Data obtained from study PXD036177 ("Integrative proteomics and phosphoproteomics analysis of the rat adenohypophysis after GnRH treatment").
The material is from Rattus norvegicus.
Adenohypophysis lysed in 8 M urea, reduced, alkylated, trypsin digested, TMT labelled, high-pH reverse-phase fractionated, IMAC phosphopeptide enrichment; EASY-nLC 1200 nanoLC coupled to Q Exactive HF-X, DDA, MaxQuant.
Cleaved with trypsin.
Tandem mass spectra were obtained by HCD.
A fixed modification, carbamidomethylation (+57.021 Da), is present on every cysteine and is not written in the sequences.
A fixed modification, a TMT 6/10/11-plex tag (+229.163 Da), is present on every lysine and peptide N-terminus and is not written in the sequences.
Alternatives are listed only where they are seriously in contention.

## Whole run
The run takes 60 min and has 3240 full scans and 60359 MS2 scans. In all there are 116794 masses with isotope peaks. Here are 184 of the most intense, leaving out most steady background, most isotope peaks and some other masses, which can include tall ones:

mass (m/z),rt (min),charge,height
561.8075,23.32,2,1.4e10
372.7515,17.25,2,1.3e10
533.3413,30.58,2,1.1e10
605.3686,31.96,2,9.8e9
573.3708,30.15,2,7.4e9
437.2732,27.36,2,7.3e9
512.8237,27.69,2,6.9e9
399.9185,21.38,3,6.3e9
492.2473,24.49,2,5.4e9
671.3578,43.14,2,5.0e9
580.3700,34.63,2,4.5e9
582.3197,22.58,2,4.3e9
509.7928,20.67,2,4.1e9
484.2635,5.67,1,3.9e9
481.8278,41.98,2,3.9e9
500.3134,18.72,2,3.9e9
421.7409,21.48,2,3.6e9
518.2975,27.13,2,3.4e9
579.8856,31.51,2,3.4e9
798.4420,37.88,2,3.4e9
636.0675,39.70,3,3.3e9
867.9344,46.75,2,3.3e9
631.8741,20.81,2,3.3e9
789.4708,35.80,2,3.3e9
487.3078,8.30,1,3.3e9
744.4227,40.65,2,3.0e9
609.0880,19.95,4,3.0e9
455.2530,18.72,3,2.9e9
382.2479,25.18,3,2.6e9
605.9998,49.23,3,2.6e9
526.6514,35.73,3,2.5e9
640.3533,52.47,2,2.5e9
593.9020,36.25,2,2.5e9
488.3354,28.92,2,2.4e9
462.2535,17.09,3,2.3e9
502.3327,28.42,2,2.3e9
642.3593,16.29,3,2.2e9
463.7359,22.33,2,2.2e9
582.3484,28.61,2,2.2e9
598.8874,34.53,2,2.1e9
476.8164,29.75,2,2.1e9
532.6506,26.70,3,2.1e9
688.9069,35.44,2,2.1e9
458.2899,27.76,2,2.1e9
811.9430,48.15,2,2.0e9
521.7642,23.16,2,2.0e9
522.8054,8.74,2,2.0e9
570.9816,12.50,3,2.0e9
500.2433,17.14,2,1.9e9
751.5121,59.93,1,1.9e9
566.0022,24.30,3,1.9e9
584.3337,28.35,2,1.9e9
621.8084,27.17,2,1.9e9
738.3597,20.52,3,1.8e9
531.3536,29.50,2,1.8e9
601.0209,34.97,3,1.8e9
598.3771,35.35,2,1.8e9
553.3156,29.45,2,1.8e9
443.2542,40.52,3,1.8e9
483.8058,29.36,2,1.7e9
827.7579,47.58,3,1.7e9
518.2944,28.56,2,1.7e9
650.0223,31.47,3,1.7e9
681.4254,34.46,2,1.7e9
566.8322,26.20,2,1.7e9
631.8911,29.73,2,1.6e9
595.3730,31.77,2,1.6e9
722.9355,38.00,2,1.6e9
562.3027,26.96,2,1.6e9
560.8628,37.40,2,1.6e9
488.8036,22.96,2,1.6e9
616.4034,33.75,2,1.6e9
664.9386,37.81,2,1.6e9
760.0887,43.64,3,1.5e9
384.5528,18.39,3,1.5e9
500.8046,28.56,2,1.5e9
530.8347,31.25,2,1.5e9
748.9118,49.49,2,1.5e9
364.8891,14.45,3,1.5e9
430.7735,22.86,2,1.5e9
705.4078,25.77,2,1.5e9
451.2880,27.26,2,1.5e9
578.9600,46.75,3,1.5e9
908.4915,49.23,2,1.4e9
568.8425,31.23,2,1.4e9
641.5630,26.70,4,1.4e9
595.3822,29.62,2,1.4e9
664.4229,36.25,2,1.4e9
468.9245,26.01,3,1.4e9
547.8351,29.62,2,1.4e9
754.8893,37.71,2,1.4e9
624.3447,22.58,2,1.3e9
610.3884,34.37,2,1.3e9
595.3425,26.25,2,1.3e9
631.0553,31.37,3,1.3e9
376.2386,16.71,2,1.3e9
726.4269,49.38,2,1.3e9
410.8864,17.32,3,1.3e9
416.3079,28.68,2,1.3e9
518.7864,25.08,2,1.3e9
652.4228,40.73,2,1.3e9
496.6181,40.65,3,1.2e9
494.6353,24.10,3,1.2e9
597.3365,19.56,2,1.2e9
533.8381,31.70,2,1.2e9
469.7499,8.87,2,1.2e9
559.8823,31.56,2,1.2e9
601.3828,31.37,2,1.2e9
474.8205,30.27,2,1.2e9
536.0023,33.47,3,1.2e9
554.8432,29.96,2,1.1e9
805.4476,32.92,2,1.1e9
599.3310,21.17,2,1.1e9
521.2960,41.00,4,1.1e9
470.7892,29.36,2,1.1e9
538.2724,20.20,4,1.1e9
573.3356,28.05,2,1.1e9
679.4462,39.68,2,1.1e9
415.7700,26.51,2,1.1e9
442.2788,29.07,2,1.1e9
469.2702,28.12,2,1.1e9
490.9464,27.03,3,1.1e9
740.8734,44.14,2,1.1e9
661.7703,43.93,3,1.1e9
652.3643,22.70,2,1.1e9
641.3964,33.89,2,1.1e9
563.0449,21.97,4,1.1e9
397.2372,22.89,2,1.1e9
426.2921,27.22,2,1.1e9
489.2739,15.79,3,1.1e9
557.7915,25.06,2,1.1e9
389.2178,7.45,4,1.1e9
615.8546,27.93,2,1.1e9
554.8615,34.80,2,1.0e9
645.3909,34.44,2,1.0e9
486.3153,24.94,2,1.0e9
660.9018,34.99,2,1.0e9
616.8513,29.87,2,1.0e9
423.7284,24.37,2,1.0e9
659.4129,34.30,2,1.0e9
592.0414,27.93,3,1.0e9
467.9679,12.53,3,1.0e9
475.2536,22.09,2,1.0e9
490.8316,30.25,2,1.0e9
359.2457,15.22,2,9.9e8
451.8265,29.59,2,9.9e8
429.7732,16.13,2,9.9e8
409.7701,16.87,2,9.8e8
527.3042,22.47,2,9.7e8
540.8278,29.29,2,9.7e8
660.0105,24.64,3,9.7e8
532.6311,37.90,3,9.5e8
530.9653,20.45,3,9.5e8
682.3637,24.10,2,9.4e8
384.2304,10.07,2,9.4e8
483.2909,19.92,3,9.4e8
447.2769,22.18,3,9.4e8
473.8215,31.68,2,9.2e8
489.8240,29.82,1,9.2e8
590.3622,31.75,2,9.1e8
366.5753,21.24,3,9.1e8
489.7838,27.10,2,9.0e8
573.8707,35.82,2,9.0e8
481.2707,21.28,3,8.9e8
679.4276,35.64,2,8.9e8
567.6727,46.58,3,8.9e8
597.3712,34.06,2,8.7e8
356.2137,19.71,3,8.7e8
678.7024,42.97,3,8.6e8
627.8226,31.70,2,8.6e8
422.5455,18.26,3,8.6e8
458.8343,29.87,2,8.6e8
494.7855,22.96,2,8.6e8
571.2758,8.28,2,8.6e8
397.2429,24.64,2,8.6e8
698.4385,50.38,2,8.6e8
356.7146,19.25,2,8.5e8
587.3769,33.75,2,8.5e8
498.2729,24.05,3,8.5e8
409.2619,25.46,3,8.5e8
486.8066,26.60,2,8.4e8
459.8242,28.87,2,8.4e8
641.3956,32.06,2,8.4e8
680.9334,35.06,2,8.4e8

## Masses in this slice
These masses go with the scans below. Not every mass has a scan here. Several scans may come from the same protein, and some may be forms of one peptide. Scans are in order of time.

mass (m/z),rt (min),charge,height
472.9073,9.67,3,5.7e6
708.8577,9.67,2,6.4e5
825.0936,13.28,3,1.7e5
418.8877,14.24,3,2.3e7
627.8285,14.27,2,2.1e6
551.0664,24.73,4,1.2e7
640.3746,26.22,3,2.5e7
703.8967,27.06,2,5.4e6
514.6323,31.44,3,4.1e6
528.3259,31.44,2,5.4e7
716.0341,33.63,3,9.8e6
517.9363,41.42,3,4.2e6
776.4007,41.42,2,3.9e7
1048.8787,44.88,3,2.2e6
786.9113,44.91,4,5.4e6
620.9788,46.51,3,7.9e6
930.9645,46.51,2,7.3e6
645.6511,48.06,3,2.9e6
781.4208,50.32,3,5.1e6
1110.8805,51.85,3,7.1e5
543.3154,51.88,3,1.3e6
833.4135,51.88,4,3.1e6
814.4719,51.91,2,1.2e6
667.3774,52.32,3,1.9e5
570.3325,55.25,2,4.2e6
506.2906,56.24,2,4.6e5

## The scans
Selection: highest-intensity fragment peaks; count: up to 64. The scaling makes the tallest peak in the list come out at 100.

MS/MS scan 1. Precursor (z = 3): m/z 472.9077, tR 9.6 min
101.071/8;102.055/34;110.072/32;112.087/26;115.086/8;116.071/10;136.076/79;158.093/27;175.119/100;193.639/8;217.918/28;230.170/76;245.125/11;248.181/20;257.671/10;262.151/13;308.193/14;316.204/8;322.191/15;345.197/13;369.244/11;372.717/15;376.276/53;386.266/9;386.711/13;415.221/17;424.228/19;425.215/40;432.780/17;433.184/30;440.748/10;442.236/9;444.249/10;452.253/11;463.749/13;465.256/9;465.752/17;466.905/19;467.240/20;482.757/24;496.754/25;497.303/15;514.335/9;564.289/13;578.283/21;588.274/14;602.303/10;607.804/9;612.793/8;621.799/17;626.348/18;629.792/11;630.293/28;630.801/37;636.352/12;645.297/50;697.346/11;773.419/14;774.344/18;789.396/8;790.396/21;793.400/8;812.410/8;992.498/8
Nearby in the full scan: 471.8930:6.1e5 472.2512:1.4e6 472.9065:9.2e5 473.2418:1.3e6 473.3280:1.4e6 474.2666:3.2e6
Candidates, best first:
  RQEEGYYSR (99%)
Source protein: Afadin (Afdn, O35889)
Fragment annotation:
101.07,immonium Q
102.06,immonium E
112.09,immonium R-17
136.08,immonium Y
158.09,y1-17
175.12,y1
193.64,b1(2+)
230.17,tag ion
245.13,y2-17
257.67,b2(2+)
262.15,y2
322.19,b3(2+)
386.27,b1
386.71,b4(2+)
415.22,b5(2+)
425.22,y3
466.91,precursor-18(3+)
467.24,precursor-18(3+) M+1
496.75,b6(2+)
497.30,b2-17
514.34,b2
578.28,b7(2+)
588.27,y4
612.79,b8-18(2+)
621.80,b8(2+)
626.35,b3-17
645.30,y5
774.34,y6
812.41,b5-17
992.50,b6

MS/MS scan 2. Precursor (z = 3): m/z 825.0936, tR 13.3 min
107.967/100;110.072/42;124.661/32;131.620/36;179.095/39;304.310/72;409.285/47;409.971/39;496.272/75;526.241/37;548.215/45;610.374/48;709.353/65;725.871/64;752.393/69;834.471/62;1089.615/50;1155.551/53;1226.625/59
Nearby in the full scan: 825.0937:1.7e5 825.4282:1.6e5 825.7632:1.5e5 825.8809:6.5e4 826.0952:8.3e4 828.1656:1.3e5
Candidates, best first: unassigned

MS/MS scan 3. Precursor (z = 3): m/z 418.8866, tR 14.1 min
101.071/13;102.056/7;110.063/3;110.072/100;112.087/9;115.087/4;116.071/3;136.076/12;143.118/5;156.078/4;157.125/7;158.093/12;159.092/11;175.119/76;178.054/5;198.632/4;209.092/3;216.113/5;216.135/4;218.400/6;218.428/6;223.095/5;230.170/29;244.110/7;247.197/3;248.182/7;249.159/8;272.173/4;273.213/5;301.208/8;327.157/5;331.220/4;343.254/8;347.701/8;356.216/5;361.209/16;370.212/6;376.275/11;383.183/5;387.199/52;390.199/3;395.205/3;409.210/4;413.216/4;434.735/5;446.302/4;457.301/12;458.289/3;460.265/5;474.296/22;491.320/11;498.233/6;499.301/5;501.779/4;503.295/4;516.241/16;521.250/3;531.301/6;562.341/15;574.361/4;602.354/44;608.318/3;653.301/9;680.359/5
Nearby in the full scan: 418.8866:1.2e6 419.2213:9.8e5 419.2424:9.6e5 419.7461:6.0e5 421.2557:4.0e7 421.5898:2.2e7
Candidates, best first:
  MLQHEPDR (98%)
Source protein: Protein pelota homolog (Pelo, Q5XIP1)
Fragment annotation:
101.07,immonium Q
102.06,immonium E
110.07,immonium H
112.09,immonium R-17
158.09,y1-17
175.12,y1
230.17,tag ion
327.16,y5(2+)
361.21,b1
370.21,b4(2+)
387.20,y3
413.22,precursor-17(3+)
434.74,b5(2+)
446.30,a2
474.30,b2
498.23,y4-18
516.24,y4
574.36,a3
602.35,b3
653.30,y5

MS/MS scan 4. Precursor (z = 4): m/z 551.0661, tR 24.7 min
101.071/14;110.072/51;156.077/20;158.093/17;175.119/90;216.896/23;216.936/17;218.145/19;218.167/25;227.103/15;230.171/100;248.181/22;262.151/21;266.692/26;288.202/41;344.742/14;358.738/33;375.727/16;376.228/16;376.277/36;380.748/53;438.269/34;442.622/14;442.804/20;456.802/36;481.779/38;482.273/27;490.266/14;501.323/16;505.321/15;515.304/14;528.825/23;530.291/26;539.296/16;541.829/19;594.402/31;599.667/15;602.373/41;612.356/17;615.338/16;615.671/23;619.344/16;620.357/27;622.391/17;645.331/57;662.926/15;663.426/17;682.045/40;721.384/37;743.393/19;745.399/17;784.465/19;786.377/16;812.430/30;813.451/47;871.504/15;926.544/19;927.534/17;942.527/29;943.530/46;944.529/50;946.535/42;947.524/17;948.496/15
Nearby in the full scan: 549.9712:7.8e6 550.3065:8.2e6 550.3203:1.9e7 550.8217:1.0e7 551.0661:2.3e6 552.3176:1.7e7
Candidates, best first:
  KEPVPDDSDLDRK (99%)
Source protein: Cytoplasmic dynein 1 intermediate chain 1 (Dync1i1, Q63100)
Fragment annotation:
230.17,tag ion
266.69,y2(2+)
358.74,b2(2+)
376.28,y1
380.75,y4(2+)
438.27,y5(2+)
456.80,b4(2+)
481.78,y6(2+)
505.32,b5(2+)
530.29,y7-18(2+)
539.30,y7(2+)
620.36,b7(2+)
645.33,y9(2+)
721.38,b9(2+)
743.39,y11(2+)
944.53,y6-18

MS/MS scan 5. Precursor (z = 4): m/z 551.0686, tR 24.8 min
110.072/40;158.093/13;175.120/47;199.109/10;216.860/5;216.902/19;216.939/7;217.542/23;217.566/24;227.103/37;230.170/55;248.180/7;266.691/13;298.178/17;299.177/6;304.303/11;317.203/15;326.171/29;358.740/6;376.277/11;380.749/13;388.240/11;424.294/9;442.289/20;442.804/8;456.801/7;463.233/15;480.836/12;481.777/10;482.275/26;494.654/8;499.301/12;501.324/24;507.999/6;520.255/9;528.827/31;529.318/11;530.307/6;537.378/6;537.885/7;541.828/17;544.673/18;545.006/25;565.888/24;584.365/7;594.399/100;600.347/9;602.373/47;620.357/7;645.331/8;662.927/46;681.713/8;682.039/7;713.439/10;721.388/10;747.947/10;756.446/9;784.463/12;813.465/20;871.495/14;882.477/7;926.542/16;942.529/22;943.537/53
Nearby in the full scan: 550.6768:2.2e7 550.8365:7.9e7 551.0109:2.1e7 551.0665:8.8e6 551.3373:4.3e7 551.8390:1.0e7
The same precursor as scan 4 and at about the same time. The peaks in common include scan 4's b4(2+), b7(2+), b9(2+), y1, y2(2+), y4(2+), y6(2+) and y9(2+).
Candidates, best first:
  KEPVPDDSDLDRK (90%)
Source protein: Cytoplasmic dynein 1 intermediate chain 1 (Dync1i1, Q63100)
Fragment annotation:
230.17,tag ion
266.69,y2(2+)
358.74,b2(2+)
376.28,y1
380.75,y4(2+)
456.80,b4(2+)
481.78,y6(2+)
620.36,b7(2+)
645.33,y9(2+)
721.39,b9(2+)

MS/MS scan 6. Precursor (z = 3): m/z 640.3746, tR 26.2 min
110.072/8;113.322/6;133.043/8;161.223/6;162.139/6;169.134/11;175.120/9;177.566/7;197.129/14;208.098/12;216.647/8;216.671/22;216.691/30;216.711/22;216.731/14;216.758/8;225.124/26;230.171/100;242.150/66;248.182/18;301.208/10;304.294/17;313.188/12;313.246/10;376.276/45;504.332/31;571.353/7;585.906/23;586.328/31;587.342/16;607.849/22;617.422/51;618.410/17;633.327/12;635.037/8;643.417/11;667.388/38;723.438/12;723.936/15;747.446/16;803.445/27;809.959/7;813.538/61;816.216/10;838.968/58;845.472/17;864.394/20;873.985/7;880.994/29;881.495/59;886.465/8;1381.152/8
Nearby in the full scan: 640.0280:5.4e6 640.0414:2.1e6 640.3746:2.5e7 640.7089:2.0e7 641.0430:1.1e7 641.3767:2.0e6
Candidates, best first:
  AAVDNKDELEK (90%)
Source protein: Receptor-type tyrosine-protein phosphatase N2 (Ptprn2, Q63475)
Fragment annotation:
230.17,tag ion
301.21,b1
376.28,y1
618.41,y3
667.39,y7(2+)
747.45,y4
809.96,y10(2+)

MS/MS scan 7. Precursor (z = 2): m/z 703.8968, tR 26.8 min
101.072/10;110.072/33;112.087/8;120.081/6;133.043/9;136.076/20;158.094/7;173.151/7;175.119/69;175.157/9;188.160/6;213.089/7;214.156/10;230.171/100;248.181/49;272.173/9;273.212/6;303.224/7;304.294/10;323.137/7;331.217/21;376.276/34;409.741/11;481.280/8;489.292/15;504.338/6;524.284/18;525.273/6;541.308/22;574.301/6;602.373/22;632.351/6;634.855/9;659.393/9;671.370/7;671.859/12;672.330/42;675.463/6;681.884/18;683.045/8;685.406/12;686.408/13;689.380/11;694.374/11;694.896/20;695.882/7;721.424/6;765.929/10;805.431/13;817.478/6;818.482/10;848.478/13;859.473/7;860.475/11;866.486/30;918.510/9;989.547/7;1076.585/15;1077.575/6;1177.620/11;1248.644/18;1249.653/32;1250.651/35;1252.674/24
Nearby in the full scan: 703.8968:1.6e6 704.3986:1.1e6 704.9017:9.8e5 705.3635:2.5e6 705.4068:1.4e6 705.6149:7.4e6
Candidates, best first:
  TSALTYPPATR (99%)
Source protein: Receptor-type tyrosine-protein phosphatase N2 (Ptprn2, Q63475)
Fragment annotation:
112.09,immonium R-17
136.08,immonium Y
158.09,y1-17
175.12,y1
230.17,tag ion
303.22,a1
331.22,b1
489.29,b3
524.28,y5-17
541.31,y5
602.37,b4
685.41,b5-18
694.90,precursor-18(2+)
805.43,y7
848.48,b6-18
866.49,b6
918.51,y8
989.55,y9
1076.59,y10

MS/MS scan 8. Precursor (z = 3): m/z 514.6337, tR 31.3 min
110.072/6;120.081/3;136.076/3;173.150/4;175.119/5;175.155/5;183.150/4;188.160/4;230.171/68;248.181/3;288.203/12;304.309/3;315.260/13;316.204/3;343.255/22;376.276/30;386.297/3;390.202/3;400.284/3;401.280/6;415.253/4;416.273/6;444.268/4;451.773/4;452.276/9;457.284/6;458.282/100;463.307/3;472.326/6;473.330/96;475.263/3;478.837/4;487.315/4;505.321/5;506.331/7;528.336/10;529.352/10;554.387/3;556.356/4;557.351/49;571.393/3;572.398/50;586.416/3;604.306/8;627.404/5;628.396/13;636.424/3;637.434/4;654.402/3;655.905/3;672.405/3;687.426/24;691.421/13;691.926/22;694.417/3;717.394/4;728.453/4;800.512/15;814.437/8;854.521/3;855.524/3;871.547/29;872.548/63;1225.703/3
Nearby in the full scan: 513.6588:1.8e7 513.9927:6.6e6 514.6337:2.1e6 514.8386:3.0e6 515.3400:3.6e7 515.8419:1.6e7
Candidates, best first:
  QGIVTPIEAQTR (90%)
Source protein: RNA-binding protein 10 (Rbm10, P70501)
Fragment annotation:
175.12,y1
230.17,tag ion
415.25,b2
475.26,y4
528.34,b3
604.31,y5
627.40,b4
717.39,y6
728.45,b5
814.44,y7

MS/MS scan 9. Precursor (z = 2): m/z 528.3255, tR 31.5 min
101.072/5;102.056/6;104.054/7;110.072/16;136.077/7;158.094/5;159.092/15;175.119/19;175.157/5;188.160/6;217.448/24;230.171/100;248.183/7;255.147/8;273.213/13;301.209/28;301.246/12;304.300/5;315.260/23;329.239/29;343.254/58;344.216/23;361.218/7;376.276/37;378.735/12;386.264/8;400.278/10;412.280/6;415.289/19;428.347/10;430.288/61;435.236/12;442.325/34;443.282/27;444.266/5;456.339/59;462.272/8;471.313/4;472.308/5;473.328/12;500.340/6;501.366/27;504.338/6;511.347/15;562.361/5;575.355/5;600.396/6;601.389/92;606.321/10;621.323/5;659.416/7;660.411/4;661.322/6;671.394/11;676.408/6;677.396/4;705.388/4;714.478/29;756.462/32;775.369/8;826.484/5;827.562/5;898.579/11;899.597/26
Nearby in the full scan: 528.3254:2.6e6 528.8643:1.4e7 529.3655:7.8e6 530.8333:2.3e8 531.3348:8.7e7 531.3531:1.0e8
Candidates, best first:
  VEVNIPR (55%)
  LGSPSPIR (5%)
  something unlisted (40%)
The evidence is split between these peptides.
Source protein: Protein pelota homolog (Pelo, Q5XIP1), if the peptide is right
Fragment annotation, taking the likeliest candidate:
102.06,immonium E
158.09,y1-17
175.12,y1
230.17,tag ion
255.15,y2-17
301.25,a1
329.24,b1
430.29,a2
671.39,b4

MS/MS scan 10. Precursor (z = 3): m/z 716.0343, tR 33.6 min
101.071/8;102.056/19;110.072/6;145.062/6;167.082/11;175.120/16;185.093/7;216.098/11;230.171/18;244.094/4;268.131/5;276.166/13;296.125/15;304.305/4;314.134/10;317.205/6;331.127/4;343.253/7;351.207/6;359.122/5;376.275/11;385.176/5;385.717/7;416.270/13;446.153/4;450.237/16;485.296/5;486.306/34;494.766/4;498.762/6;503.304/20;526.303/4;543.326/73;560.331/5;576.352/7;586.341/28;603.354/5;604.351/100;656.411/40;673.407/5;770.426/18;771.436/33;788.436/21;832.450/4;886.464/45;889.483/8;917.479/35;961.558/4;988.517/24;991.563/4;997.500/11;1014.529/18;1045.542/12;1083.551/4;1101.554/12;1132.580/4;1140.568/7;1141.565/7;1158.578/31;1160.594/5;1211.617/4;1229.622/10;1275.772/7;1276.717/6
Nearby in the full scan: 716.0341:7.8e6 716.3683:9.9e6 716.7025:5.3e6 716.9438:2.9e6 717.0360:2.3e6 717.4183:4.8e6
Candidates, best first:
  SVSTPSEAGSQDDLGPLTR (99%)
Source protein: Cytoplasmic dynein 1 intermediate chain 1 (Dync1i1, Q63100)
Fragment annotation:
101.07,immonium Q
102.06,immonium E
145.06,int GS
167.08,int PS-18
175.12,y1
185.09,int PS
216.10,int SQ
230.17,tag ion
244.09,int QD
276.17,y2
296.13,int PSE-18
314.13,int PSE
317.21,b1
331.13,int SQD
359.12,int QDD
385.18,int PSEA
416.27,b2
446.15,int SQDD
485.30,b3-18
486.31,y4
498.76,y9-18(2+)
503.30,b3
526.30,y5-17
543.33,y5
586.34,b4-18
604.35,b4
656.41,y6
770.43,b6-18
771.44,y7
788.44,b6
886.46,y8
889.48,a7
917.48,b7
988.52,b8
997.50,y9-17
1014.53,y9
1045.54,b9
1083.55,y10-18
1101.55,y10
1132.58,b10
1140.57,y11-18
1141.57,y11-18 M+1
1158.58,y11
1229.62,y12

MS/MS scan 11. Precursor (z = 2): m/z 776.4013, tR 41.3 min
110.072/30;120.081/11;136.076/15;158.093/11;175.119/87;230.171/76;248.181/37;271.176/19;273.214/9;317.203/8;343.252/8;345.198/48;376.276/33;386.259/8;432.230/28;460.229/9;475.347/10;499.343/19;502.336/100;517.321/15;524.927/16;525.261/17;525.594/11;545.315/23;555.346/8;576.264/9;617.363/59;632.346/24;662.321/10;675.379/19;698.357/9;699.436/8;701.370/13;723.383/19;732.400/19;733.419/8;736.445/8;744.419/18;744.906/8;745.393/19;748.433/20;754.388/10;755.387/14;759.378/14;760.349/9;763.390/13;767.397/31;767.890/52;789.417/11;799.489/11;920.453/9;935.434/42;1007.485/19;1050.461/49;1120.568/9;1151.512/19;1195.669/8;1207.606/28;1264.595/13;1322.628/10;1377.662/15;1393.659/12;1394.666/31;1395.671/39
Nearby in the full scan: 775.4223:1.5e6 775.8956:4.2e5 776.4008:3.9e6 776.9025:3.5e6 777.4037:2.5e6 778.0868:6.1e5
Candidates, best first:
  DSLSMGDDTLLR (99%)
Source protein: Receptor-type tyrosine-protein phosphatase N2 (Ptprn2, Q63475)
Fragment annotation:
158.09,y1-17
175.12,y1
230.17,tag ion
271.18,y2-17
317.20,a1
345.20,b1
432.23,b2
502.34,y4
517.32,a3
545.32,b3
617.36,y5
632.35,b4
763.39,b5
767.40,precursor-18(2+)
767.89,precursor-17(2+)
789.42,y7
920.45,y8
935.43,b7
1007.49,y9
1050.46,b8
1120.57,y10
1151.51,b9
1207.61,y11
1264.60,b10

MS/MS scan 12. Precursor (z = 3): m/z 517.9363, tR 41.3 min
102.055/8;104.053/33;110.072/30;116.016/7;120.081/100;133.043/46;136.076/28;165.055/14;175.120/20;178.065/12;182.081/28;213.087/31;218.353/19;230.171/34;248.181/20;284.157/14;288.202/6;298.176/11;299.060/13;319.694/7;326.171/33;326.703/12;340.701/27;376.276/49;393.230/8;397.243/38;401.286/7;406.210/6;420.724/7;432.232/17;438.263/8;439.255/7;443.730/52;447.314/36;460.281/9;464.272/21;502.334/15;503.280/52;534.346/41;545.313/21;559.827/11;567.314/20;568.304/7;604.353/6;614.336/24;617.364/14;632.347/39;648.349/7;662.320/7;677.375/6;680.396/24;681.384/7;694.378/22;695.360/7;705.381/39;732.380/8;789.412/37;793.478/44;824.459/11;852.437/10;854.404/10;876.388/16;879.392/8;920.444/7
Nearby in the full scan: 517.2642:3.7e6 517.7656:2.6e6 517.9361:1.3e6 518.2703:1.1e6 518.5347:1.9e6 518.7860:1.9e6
The same neutral mass as scan 11, in a different charge state and at about the same time. Shared peaks include scan 11's b2, b3, b4, y1, y4, y5, y7 and y8.
Candidates, best first:
  DSLSMGDDTLLR (99%)
Source protein: Receptor-type tyrosine-protein phosphatase N2 (Ptprn2, Q63475)
Fragment annotation:
104.05,immonium M
175.12,y1
230.17,tag ion
288.20,y2
401.29,y3
432.23,b2
502.33,y4
545.31,b3
604.35,a4
614.34,b4-18
617.36,y5
632.35,b4
732.38,y6
789.41,y7
920.44,y8
Looks chimeric with: AHEILPDLVCCSAK, charge 4, m/z 518.53; its peaks: y1 376.28, b2 438.26, y2 447.31, y3 534.35, b4 680.40, y4 694.38, b5 793.48, y5 854.40

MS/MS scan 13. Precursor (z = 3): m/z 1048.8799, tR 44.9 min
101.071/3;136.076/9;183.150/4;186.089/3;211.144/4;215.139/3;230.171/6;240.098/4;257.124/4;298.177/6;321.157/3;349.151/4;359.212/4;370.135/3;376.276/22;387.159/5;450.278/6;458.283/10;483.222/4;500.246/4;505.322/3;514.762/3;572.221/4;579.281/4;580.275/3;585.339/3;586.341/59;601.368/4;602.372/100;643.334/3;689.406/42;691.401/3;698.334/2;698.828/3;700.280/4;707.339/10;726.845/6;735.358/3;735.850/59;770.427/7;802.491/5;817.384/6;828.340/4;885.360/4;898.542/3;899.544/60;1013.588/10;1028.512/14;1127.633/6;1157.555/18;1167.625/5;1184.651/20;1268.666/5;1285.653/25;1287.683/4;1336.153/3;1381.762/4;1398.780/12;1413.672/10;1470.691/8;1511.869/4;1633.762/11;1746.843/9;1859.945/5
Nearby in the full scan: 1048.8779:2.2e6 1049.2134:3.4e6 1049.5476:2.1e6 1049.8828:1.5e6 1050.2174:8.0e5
Candidates, best first:
  EVQPSEEEQQGYILTGNNPLSPEK (99%)
Source protein: Receptor-type tyrosine-protein phosphatase N2 (Ptprn2, Q63475)
Fragment annotation:
101.07,immonium Q
136.08,immonium Y
183.15,int PL-28
186.09,int QG
211.14,int PL
215.14,int LT
230.17,tag ion
257.12,int QQ
298.18,int PLS
349.15,int QGY
359.21,b1
376.28,y1
450.28,y6(2+)
458.28,b2
505.32,y2
572.22,int PSEEE
586.34,b3
602.37,y3
689.41,y4
700.28,int PSEEEQ
770.43,b5
802.49,y5
899.54,y6
1013.59,y7
1028.51,b7
1127.63,y8
1157.56,b8
1167.63,y9-17
1184.65,y9
1268.67,y10-17
1381.76,y11-17
1398.78,y11
1413.67,b10
1470.69,b11
1511.87,y12
1633.76,b12
1746.84,b13
1859.95,b14

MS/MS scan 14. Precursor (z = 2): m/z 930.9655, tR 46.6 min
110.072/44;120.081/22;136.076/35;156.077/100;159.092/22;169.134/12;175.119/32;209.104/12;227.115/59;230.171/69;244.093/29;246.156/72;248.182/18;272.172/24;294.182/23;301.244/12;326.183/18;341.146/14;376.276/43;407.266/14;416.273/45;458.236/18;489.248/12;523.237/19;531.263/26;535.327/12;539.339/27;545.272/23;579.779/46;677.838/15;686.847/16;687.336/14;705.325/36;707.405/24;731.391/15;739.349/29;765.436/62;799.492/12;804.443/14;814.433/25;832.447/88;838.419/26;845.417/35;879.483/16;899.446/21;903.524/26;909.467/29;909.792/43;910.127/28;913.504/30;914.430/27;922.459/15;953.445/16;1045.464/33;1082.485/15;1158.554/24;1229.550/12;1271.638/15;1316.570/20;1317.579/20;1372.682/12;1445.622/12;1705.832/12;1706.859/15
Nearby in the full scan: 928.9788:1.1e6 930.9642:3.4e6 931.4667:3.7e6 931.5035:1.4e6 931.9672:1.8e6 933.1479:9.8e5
Candidates, best first:
  GEDSSPENILTYVAH (99%)
Source protein: Receptor-type tyrosine-protein phosphatase N2 (Ptprn2, Q63475)
Fragment annotation:
110.07,immonium H
136.08,immonium Y
156.08,y1
209.10,y2-18
227.12,y2
230.17,tag ion
326.18,y3
341.15,int PEN
489.25,y4
531.26,b3
705.33,b5
922.46,precursor-17(2+)
1045.46,b8
1158.55,b9
1271.64,b10
1372.68,b11

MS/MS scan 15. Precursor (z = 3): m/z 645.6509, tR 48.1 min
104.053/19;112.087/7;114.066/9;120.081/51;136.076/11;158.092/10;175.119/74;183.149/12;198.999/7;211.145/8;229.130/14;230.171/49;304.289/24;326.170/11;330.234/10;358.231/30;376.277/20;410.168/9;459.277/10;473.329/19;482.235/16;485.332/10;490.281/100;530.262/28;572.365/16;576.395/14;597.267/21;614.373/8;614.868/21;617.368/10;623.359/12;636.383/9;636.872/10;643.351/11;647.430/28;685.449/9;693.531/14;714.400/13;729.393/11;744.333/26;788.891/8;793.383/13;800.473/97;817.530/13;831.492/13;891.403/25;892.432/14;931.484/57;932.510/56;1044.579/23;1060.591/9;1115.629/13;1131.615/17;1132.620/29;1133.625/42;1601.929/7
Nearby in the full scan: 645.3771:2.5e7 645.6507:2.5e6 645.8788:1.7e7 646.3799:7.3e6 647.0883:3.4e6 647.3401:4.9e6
Candidates, best first:
  ALAEDSDIFFDYSGR (95%)
Source protein: Cytoplasmic dynein 1 intermediate chain 1 (Dync1i1, Q63100)
Fragment annotation:
112.09,immonium R-17
120.08,immonium F
136.08,immonium Y
158.09,y1-17
175.12,y1
230.17,tag ion
482.24,y4
485.33,b3
597.27,y5
614.37,b4
729.39,b5
744.33,y6
891.40,y7
Looks chimeric with: QTLLDMIAR, charge 2, m/z 645.38; its peaks: b2 459.28, y4 490.28, b3 572.37, b4 685.45, b5 800.47

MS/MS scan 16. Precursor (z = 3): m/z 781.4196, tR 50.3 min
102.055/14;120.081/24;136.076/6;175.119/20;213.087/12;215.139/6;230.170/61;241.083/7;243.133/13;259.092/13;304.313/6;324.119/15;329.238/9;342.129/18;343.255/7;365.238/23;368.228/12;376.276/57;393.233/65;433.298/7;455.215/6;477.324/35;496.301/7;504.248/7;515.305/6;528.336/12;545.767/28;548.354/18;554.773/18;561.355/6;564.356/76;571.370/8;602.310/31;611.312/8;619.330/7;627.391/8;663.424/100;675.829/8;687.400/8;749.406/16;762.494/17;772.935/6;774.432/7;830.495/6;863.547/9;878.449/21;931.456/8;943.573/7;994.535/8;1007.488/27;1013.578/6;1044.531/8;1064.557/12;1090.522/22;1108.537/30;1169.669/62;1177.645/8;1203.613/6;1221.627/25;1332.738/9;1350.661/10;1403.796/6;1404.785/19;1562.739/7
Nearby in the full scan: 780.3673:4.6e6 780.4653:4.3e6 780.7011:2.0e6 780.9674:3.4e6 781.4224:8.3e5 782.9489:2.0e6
Candidates, best first:
  VGESFEETLEETVVSTK (99%)
Source protein: Alpha-internexin (Ina, P23565)
Fragment annotation:
102.06,immonium E
120.08,immonium F
215.14,int TL
230.17,tag ion
241.08,int EE-18
243.13,int LE
259.09,int EE
329.24,b1
376.28,y1
477.32,y2
515.31,b3
564.36,y3
663.42,y4
749.41,b5
762.49,y5
863.55,y6
878.45,b6
1007.49,b7
1090.52,b8-18
1108.54,b8
1203.61,b9-18
1221.63,b9
1350.66,b10
1562.74,b12-18

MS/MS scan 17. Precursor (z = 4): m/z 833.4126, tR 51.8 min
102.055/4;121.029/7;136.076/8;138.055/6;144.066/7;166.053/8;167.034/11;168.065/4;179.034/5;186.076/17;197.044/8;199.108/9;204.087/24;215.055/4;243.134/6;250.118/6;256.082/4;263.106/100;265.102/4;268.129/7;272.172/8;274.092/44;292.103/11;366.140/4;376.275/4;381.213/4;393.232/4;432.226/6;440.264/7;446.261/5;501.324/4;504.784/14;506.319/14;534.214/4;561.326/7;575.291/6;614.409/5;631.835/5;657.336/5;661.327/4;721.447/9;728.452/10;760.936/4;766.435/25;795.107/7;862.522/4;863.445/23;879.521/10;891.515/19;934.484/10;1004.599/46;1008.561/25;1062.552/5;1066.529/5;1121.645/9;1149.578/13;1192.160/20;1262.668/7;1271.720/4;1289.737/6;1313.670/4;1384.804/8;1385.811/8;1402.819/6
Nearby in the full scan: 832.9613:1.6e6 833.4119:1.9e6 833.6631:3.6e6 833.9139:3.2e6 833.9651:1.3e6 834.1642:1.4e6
Candidates, best first:
  YLPYLELLSQAPTANAHPR + O-linked sugar of composition HexNAc1Hex1NeuAc2 (+947.323 Da) (site open) (90%)
Source protein: Receptor-type tyrosine-protein phosphatase N2 (Ptprn2, Q63475)
Fragment annotation:
102.06,immonium E
136.08,immonium Y
138.06,HexNAc fragment oxonium
144.07,HexNAc fragment oxonium
168.07,HexNAc-2H2O oxonium
186.08,HexNAc-H2O oxonium
199.11,int PT
204.09,HexNAc oxonium
243.13,int LE
272.17,y2
274.09,NeuAc-H2O oxonium
292.10,NeuAc oxonium
366.14,HexHexNAc oxonium
393.23,b1
432.23,y8(2+)
506.32,b2
575.29,y11(2+)
631.84,y12(2+)
766.44,b4
795.11,Y0(3+)
863.45,y8
879.52,b5
934.48,y9
1008.56,b6
1062.55,y10
1121.65,b7
1149.58,y11
1192.16,Y0(2+)
1262.67,y12

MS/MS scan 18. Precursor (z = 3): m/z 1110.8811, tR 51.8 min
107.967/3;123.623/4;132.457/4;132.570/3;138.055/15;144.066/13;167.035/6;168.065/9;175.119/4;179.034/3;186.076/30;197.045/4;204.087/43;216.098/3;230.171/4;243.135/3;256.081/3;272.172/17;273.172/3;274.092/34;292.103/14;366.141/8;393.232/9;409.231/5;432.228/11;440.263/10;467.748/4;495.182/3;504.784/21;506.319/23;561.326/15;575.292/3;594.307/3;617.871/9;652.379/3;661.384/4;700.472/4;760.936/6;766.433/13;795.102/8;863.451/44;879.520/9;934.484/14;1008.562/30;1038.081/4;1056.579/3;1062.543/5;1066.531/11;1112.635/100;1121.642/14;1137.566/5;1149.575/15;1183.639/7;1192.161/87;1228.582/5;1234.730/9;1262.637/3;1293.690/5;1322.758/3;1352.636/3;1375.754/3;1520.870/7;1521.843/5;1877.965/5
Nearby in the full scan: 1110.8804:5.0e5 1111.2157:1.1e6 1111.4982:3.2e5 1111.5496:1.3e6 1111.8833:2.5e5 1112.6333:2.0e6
Candidates, best first:
  YLPYLELLSQAPTANAHPR, carrying O-linked sugar of composition HexNAc1Hex1NeuAc2 (+947.323 Da) at an undetermined site (90%)
Source protein: Receptor-type tyrosine-protein phosphatase N2 (Ptprn2, Q63475)
Fragment annotation:
138.06,HexNAc fragment oxonium
144.07,HexNAc fragment oxonium
168.07,HexNAc-2H2O oxonium
175.12,y1
186.08,HexNAc-H2O oxonium
204.09,HexNAc oxonium
216.10,int SQ
230.17,tag ion
243.14,int LE
272.17,y2
274.09,NeuAc-H2O oxonium
292.10,NeuAc oxonium
366.14,HexHexNAc oxonium
393.23,b1
409.23,y3
432.23,y8(2+)
467.75,y9(2+)
506.32,b2
575.29,y11(2+)
594.31,y5
766.43,b4
795.10,Y0(3+)
863.45,y8
879.52,b5
934.48,y9
1008.56,b6
1056.58,b17(2+)
1062.54,y10
1121.64,b7
1149.58,y11
1192.16,Y0(2+)
1234.73,b8
1293.69,Y1(2+)
1375.75,y13
1520.87,b11
1877.97,y17

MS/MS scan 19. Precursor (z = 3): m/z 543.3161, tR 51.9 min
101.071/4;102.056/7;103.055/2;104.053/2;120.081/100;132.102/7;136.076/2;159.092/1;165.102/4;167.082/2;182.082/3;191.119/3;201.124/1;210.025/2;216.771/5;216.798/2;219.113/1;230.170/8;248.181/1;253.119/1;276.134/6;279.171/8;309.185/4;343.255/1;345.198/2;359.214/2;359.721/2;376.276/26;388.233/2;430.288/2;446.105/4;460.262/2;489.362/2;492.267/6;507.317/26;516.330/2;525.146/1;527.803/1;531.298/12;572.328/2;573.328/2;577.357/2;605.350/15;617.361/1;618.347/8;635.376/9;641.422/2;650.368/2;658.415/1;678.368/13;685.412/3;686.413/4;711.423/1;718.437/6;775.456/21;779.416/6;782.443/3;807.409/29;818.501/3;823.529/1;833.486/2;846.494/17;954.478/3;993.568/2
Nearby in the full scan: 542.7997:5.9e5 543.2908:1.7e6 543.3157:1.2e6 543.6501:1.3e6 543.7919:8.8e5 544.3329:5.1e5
Candidates, best first:
  DFLLGAFQMK (99%)
Source protein: Bifunctional epoxide hydrolase 2 (Ephx2, P80299)
Fragment annotation:
101.07,immonium Q
104.05,immonium M
120.08,immonium F
191.12,int AF-28
219.11,int AF
230.17,tag ion
276.13,int FQ
345.20,b1
376.28,y1
492.27,b2
507.32,y2
577.36,a3
605.35,b3
617.36,y3-18
618.35,y3-17
635.38,y3
718.44,b4
775.46,b5
782.44,y4
818.50,a6
846.49,b6
993.57,b7

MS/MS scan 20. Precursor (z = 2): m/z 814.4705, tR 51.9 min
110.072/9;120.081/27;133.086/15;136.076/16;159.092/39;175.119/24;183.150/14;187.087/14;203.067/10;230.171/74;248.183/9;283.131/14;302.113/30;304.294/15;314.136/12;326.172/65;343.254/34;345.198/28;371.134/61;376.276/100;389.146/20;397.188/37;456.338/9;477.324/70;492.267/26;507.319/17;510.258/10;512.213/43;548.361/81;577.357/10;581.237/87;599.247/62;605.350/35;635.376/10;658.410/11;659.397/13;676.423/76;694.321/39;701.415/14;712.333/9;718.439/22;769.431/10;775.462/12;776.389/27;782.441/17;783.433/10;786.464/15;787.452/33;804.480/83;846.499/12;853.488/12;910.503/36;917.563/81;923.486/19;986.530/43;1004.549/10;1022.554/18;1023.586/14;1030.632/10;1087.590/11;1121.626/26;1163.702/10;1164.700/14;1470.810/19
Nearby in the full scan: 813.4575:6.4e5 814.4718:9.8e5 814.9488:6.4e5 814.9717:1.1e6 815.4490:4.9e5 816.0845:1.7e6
Same neutral mass as scan 19, in a different charge state and at about the same time. Recurring here: that scan's b3, b4, b5, b6, y1, y2, y3 and y4.
Candidates, best first:
  DFLLGAFQMK (99%)
Source protein: Bifunctional epoxide hydrolase 2 (Ephx2, P80299)
Fragment annotation:
120.08,immonium F
230.17,tag ion
345.20,b1
376.28,y1
492.27,b2
507.32,y2
577.36,a3
605.35,b3
635.38,y3
718.44,b4
775.46,b5
782.44,y4
846.50,b6
853.49,y5
910.50,y6
1023.59,y7
1121.63,b8

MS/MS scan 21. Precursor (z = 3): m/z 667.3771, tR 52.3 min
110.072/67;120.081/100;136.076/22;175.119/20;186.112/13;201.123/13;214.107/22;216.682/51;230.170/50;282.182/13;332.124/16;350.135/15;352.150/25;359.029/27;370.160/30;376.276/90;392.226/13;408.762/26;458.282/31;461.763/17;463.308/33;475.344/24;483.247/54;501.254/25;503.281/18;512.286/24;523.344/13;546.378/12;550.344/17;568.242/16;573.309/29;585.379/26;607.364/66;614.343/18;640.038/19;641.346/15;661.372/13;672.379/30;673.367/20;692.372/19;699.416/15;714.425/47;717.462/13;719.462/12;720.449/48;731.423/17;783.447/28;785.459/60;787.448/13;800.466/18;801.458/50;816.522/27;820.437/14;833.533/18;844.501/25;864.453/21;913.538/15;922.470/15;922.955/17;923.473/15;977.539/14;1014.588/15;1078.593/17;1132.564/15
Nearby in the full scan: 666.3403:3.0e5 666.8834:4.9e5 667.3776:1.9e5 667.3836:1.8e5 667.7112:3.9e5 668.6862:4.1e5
Candidates, best first:
  IDDVLHTLTGAM[+15.9949]SLLR (99%)
Source protein: Afadin (Afdn, O35889)
Fragment annotation:
110.07,immonium H
175.12,y1
230.17,tag ion
458.28,b2
461.76,b6(2+)
503.28,b7-18(2+)
512.29,b7(2+)
573.31,b3
661.37,precursor-18(3+)
672.38,b4
699.42,y7-64
785.46,b5
800.47,y8-64
864.45,y8
977.54,y9
1014.59,y10-64
1078.59,y10

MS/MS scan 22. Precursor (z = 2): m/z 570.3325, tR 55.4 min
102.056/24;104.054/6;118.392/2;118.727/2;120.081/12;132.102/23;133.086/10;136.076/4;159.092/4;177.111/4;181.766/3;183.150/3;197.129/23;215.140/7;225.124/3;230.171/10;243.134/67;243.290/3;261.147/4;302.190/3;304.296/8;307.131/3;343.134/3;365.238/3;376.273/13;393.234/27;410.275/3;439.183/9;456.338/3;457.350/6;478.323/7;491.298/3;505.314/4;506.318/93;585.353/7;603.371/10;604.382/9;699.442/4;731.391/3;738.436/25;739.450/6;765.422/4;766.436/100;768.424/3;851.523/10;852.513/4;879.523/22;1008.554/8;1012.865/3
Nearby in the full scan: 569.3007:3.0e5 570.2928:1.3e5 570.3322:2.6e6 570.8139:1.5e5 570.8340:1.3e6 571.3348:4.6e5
Candidates, best first:
  YLPYLEL (98%)
Source protein: Receptor-type tyrosine-protein phosphatase N2 (Ptprn2, Q63475)
Fragment annotation:
102.06,immonium E
132.10,y1
136.08,immonium Y
230.17,tag ion
243.13,y2-18
261.15,y2
365.24,a1
393.23,b1
478.32,a2
506.32,b2
603.37,b3
738.44,a4
766.44,b4
851.52,a5
879.52,b5
1008.55,b6

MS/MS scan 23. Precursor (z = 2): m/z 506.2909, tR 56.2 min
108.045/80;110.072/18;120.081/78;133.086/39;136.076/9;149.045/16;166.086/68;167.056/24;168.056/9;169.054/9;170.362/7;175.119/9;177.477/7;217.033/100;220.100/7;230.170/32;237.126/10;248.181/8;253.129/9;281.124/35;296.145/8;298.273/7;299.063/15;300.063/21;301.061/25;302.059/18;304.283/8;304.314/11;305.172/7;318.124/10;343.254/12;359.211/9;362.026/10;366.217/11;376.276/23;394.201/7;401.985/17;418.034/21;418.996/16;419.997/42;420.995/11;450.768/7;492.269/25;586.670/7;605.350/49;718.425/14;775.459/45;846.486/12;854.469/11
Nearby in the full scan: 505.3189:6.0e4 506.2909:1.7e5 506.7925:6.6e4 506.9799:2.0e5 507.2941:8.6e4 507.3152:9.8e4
Against scan 20, this peptide measures about 616.36 Da lighter. Recurring here: that scan's b2, b3, b4, b5 and b6. Moved by the same mass: that scan's y4 to 166.09 (y1 here), y5 to 237.13 (y2 here).
Candidates, best first:
  DFLLGAF (95%)
Source protein: Bifunctional epoxide hydrolase 2 (Ephx2, P80299)
Fragment annotation:
120.08,immonium F
166.09,y1
230.17,tag ion
237.13,y2
492.27,b2
605.35,b3
718.43,b4
775.46,b5
846.49,b6

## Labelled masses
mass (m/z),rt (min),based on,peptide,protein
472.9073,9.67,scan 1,RQEEGYYSR,Afdn
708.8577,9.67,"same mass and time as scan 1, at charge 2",RQEEGYYSR,Afdn
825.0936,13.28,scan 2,unknown,-
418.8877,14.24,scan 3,MLQHEPDR,Pelo
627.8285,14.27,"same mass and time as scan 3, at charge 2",MLQHEPDR,Pelo
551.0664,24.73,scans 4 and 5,KEPVPDDSDLDRK,Dync1i1
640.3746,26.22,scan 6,AAVDNKDELEK,Ptprn2
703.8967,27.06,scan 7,TSALTYPPATR,Ptprn2
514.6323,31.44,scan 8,QGIVTPIEAQTR,Rbm10
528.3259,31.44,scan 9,VEVNIPR (uncertain),"Pelo, if the peptide is right"
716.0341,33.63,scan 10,SVSTPSEAGSQDDLGPLTR,Dync1i1
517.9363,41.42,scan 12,DSLSMGDDTLLR,Ptprn2
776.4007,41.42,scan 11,DSLSMGDDTLLR,Ptprn2
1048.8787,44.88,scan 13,EVQPSEEEQQGYILTGNNPLSPEK,Ptprn2
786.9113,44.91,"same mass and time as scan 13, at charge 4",EVQPSEEEQQGYILTGNNPLSPEK,Ptprn2
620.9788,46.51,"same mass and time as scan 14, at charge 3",GEDSSPENILTYVAH,Ptprn2
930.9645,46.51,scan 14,GEDSSPENILTYVAH,Ptprn2
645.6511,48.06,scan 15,ALAEDSDIFFDYSGR,Dync1i1
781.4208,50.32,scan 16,VGESFEETLEETVVSTK,Ina
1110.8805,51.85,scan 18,YLPYLELLSQAPTANAHPR with O-linked sugar of composition HexNAc1Hex1NeuAc2 (+947.323 Da) (unlocalised),Ptprn2
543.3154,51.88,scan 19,DFLLGAFQMK,Ephx2
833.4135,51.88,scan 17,YLPYLELLSQAPTANAHPR with O-linked sugar of composition HexNAc1Hex1NeuAc2 (+947.323 Da); the site is not settled,Ptprn2
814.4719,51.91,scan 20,DFLLGAFQMK,Ephx2
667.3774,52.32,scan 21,IDDVLHTLTGAM[+15.9949]SLLR,Afdn
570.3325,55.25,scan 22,YLPYLEL,Ptprn2
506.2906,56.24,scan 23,DFLLGAF,Ephx2

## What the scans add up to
- Scans 1 and 21: 2 peptides of Afadin (Afdn, O35889). These scans cover residues 766-781 and 1656-1664 of its 1829 residues.
- Scans 4, 5, 10 and 15: 3 peptides of Cytoplasmic dynein 1 intermediate chain 1 (Dync1i1, Q63100). These scans cover residues 43-55, 102-120 and 242-256 of its 643 residues.
- Scans 6, 7, 11, 12, 13, 14, 17, 18 and 22: 7 peptides of Receptor-type tyrosine-protein phosphatase N2 (Ptprn2, Q63475). These scans cover residues 153-171, 181-206, 290-301, 491-514 and 562-572 of its 1004 residues.
- Scans 19, 20 and 23: 2 peptides of Bifunctional epoxide hydrolase 2 (Ephx2, P80299). These scans cover residues 35-44 of its 554 residues.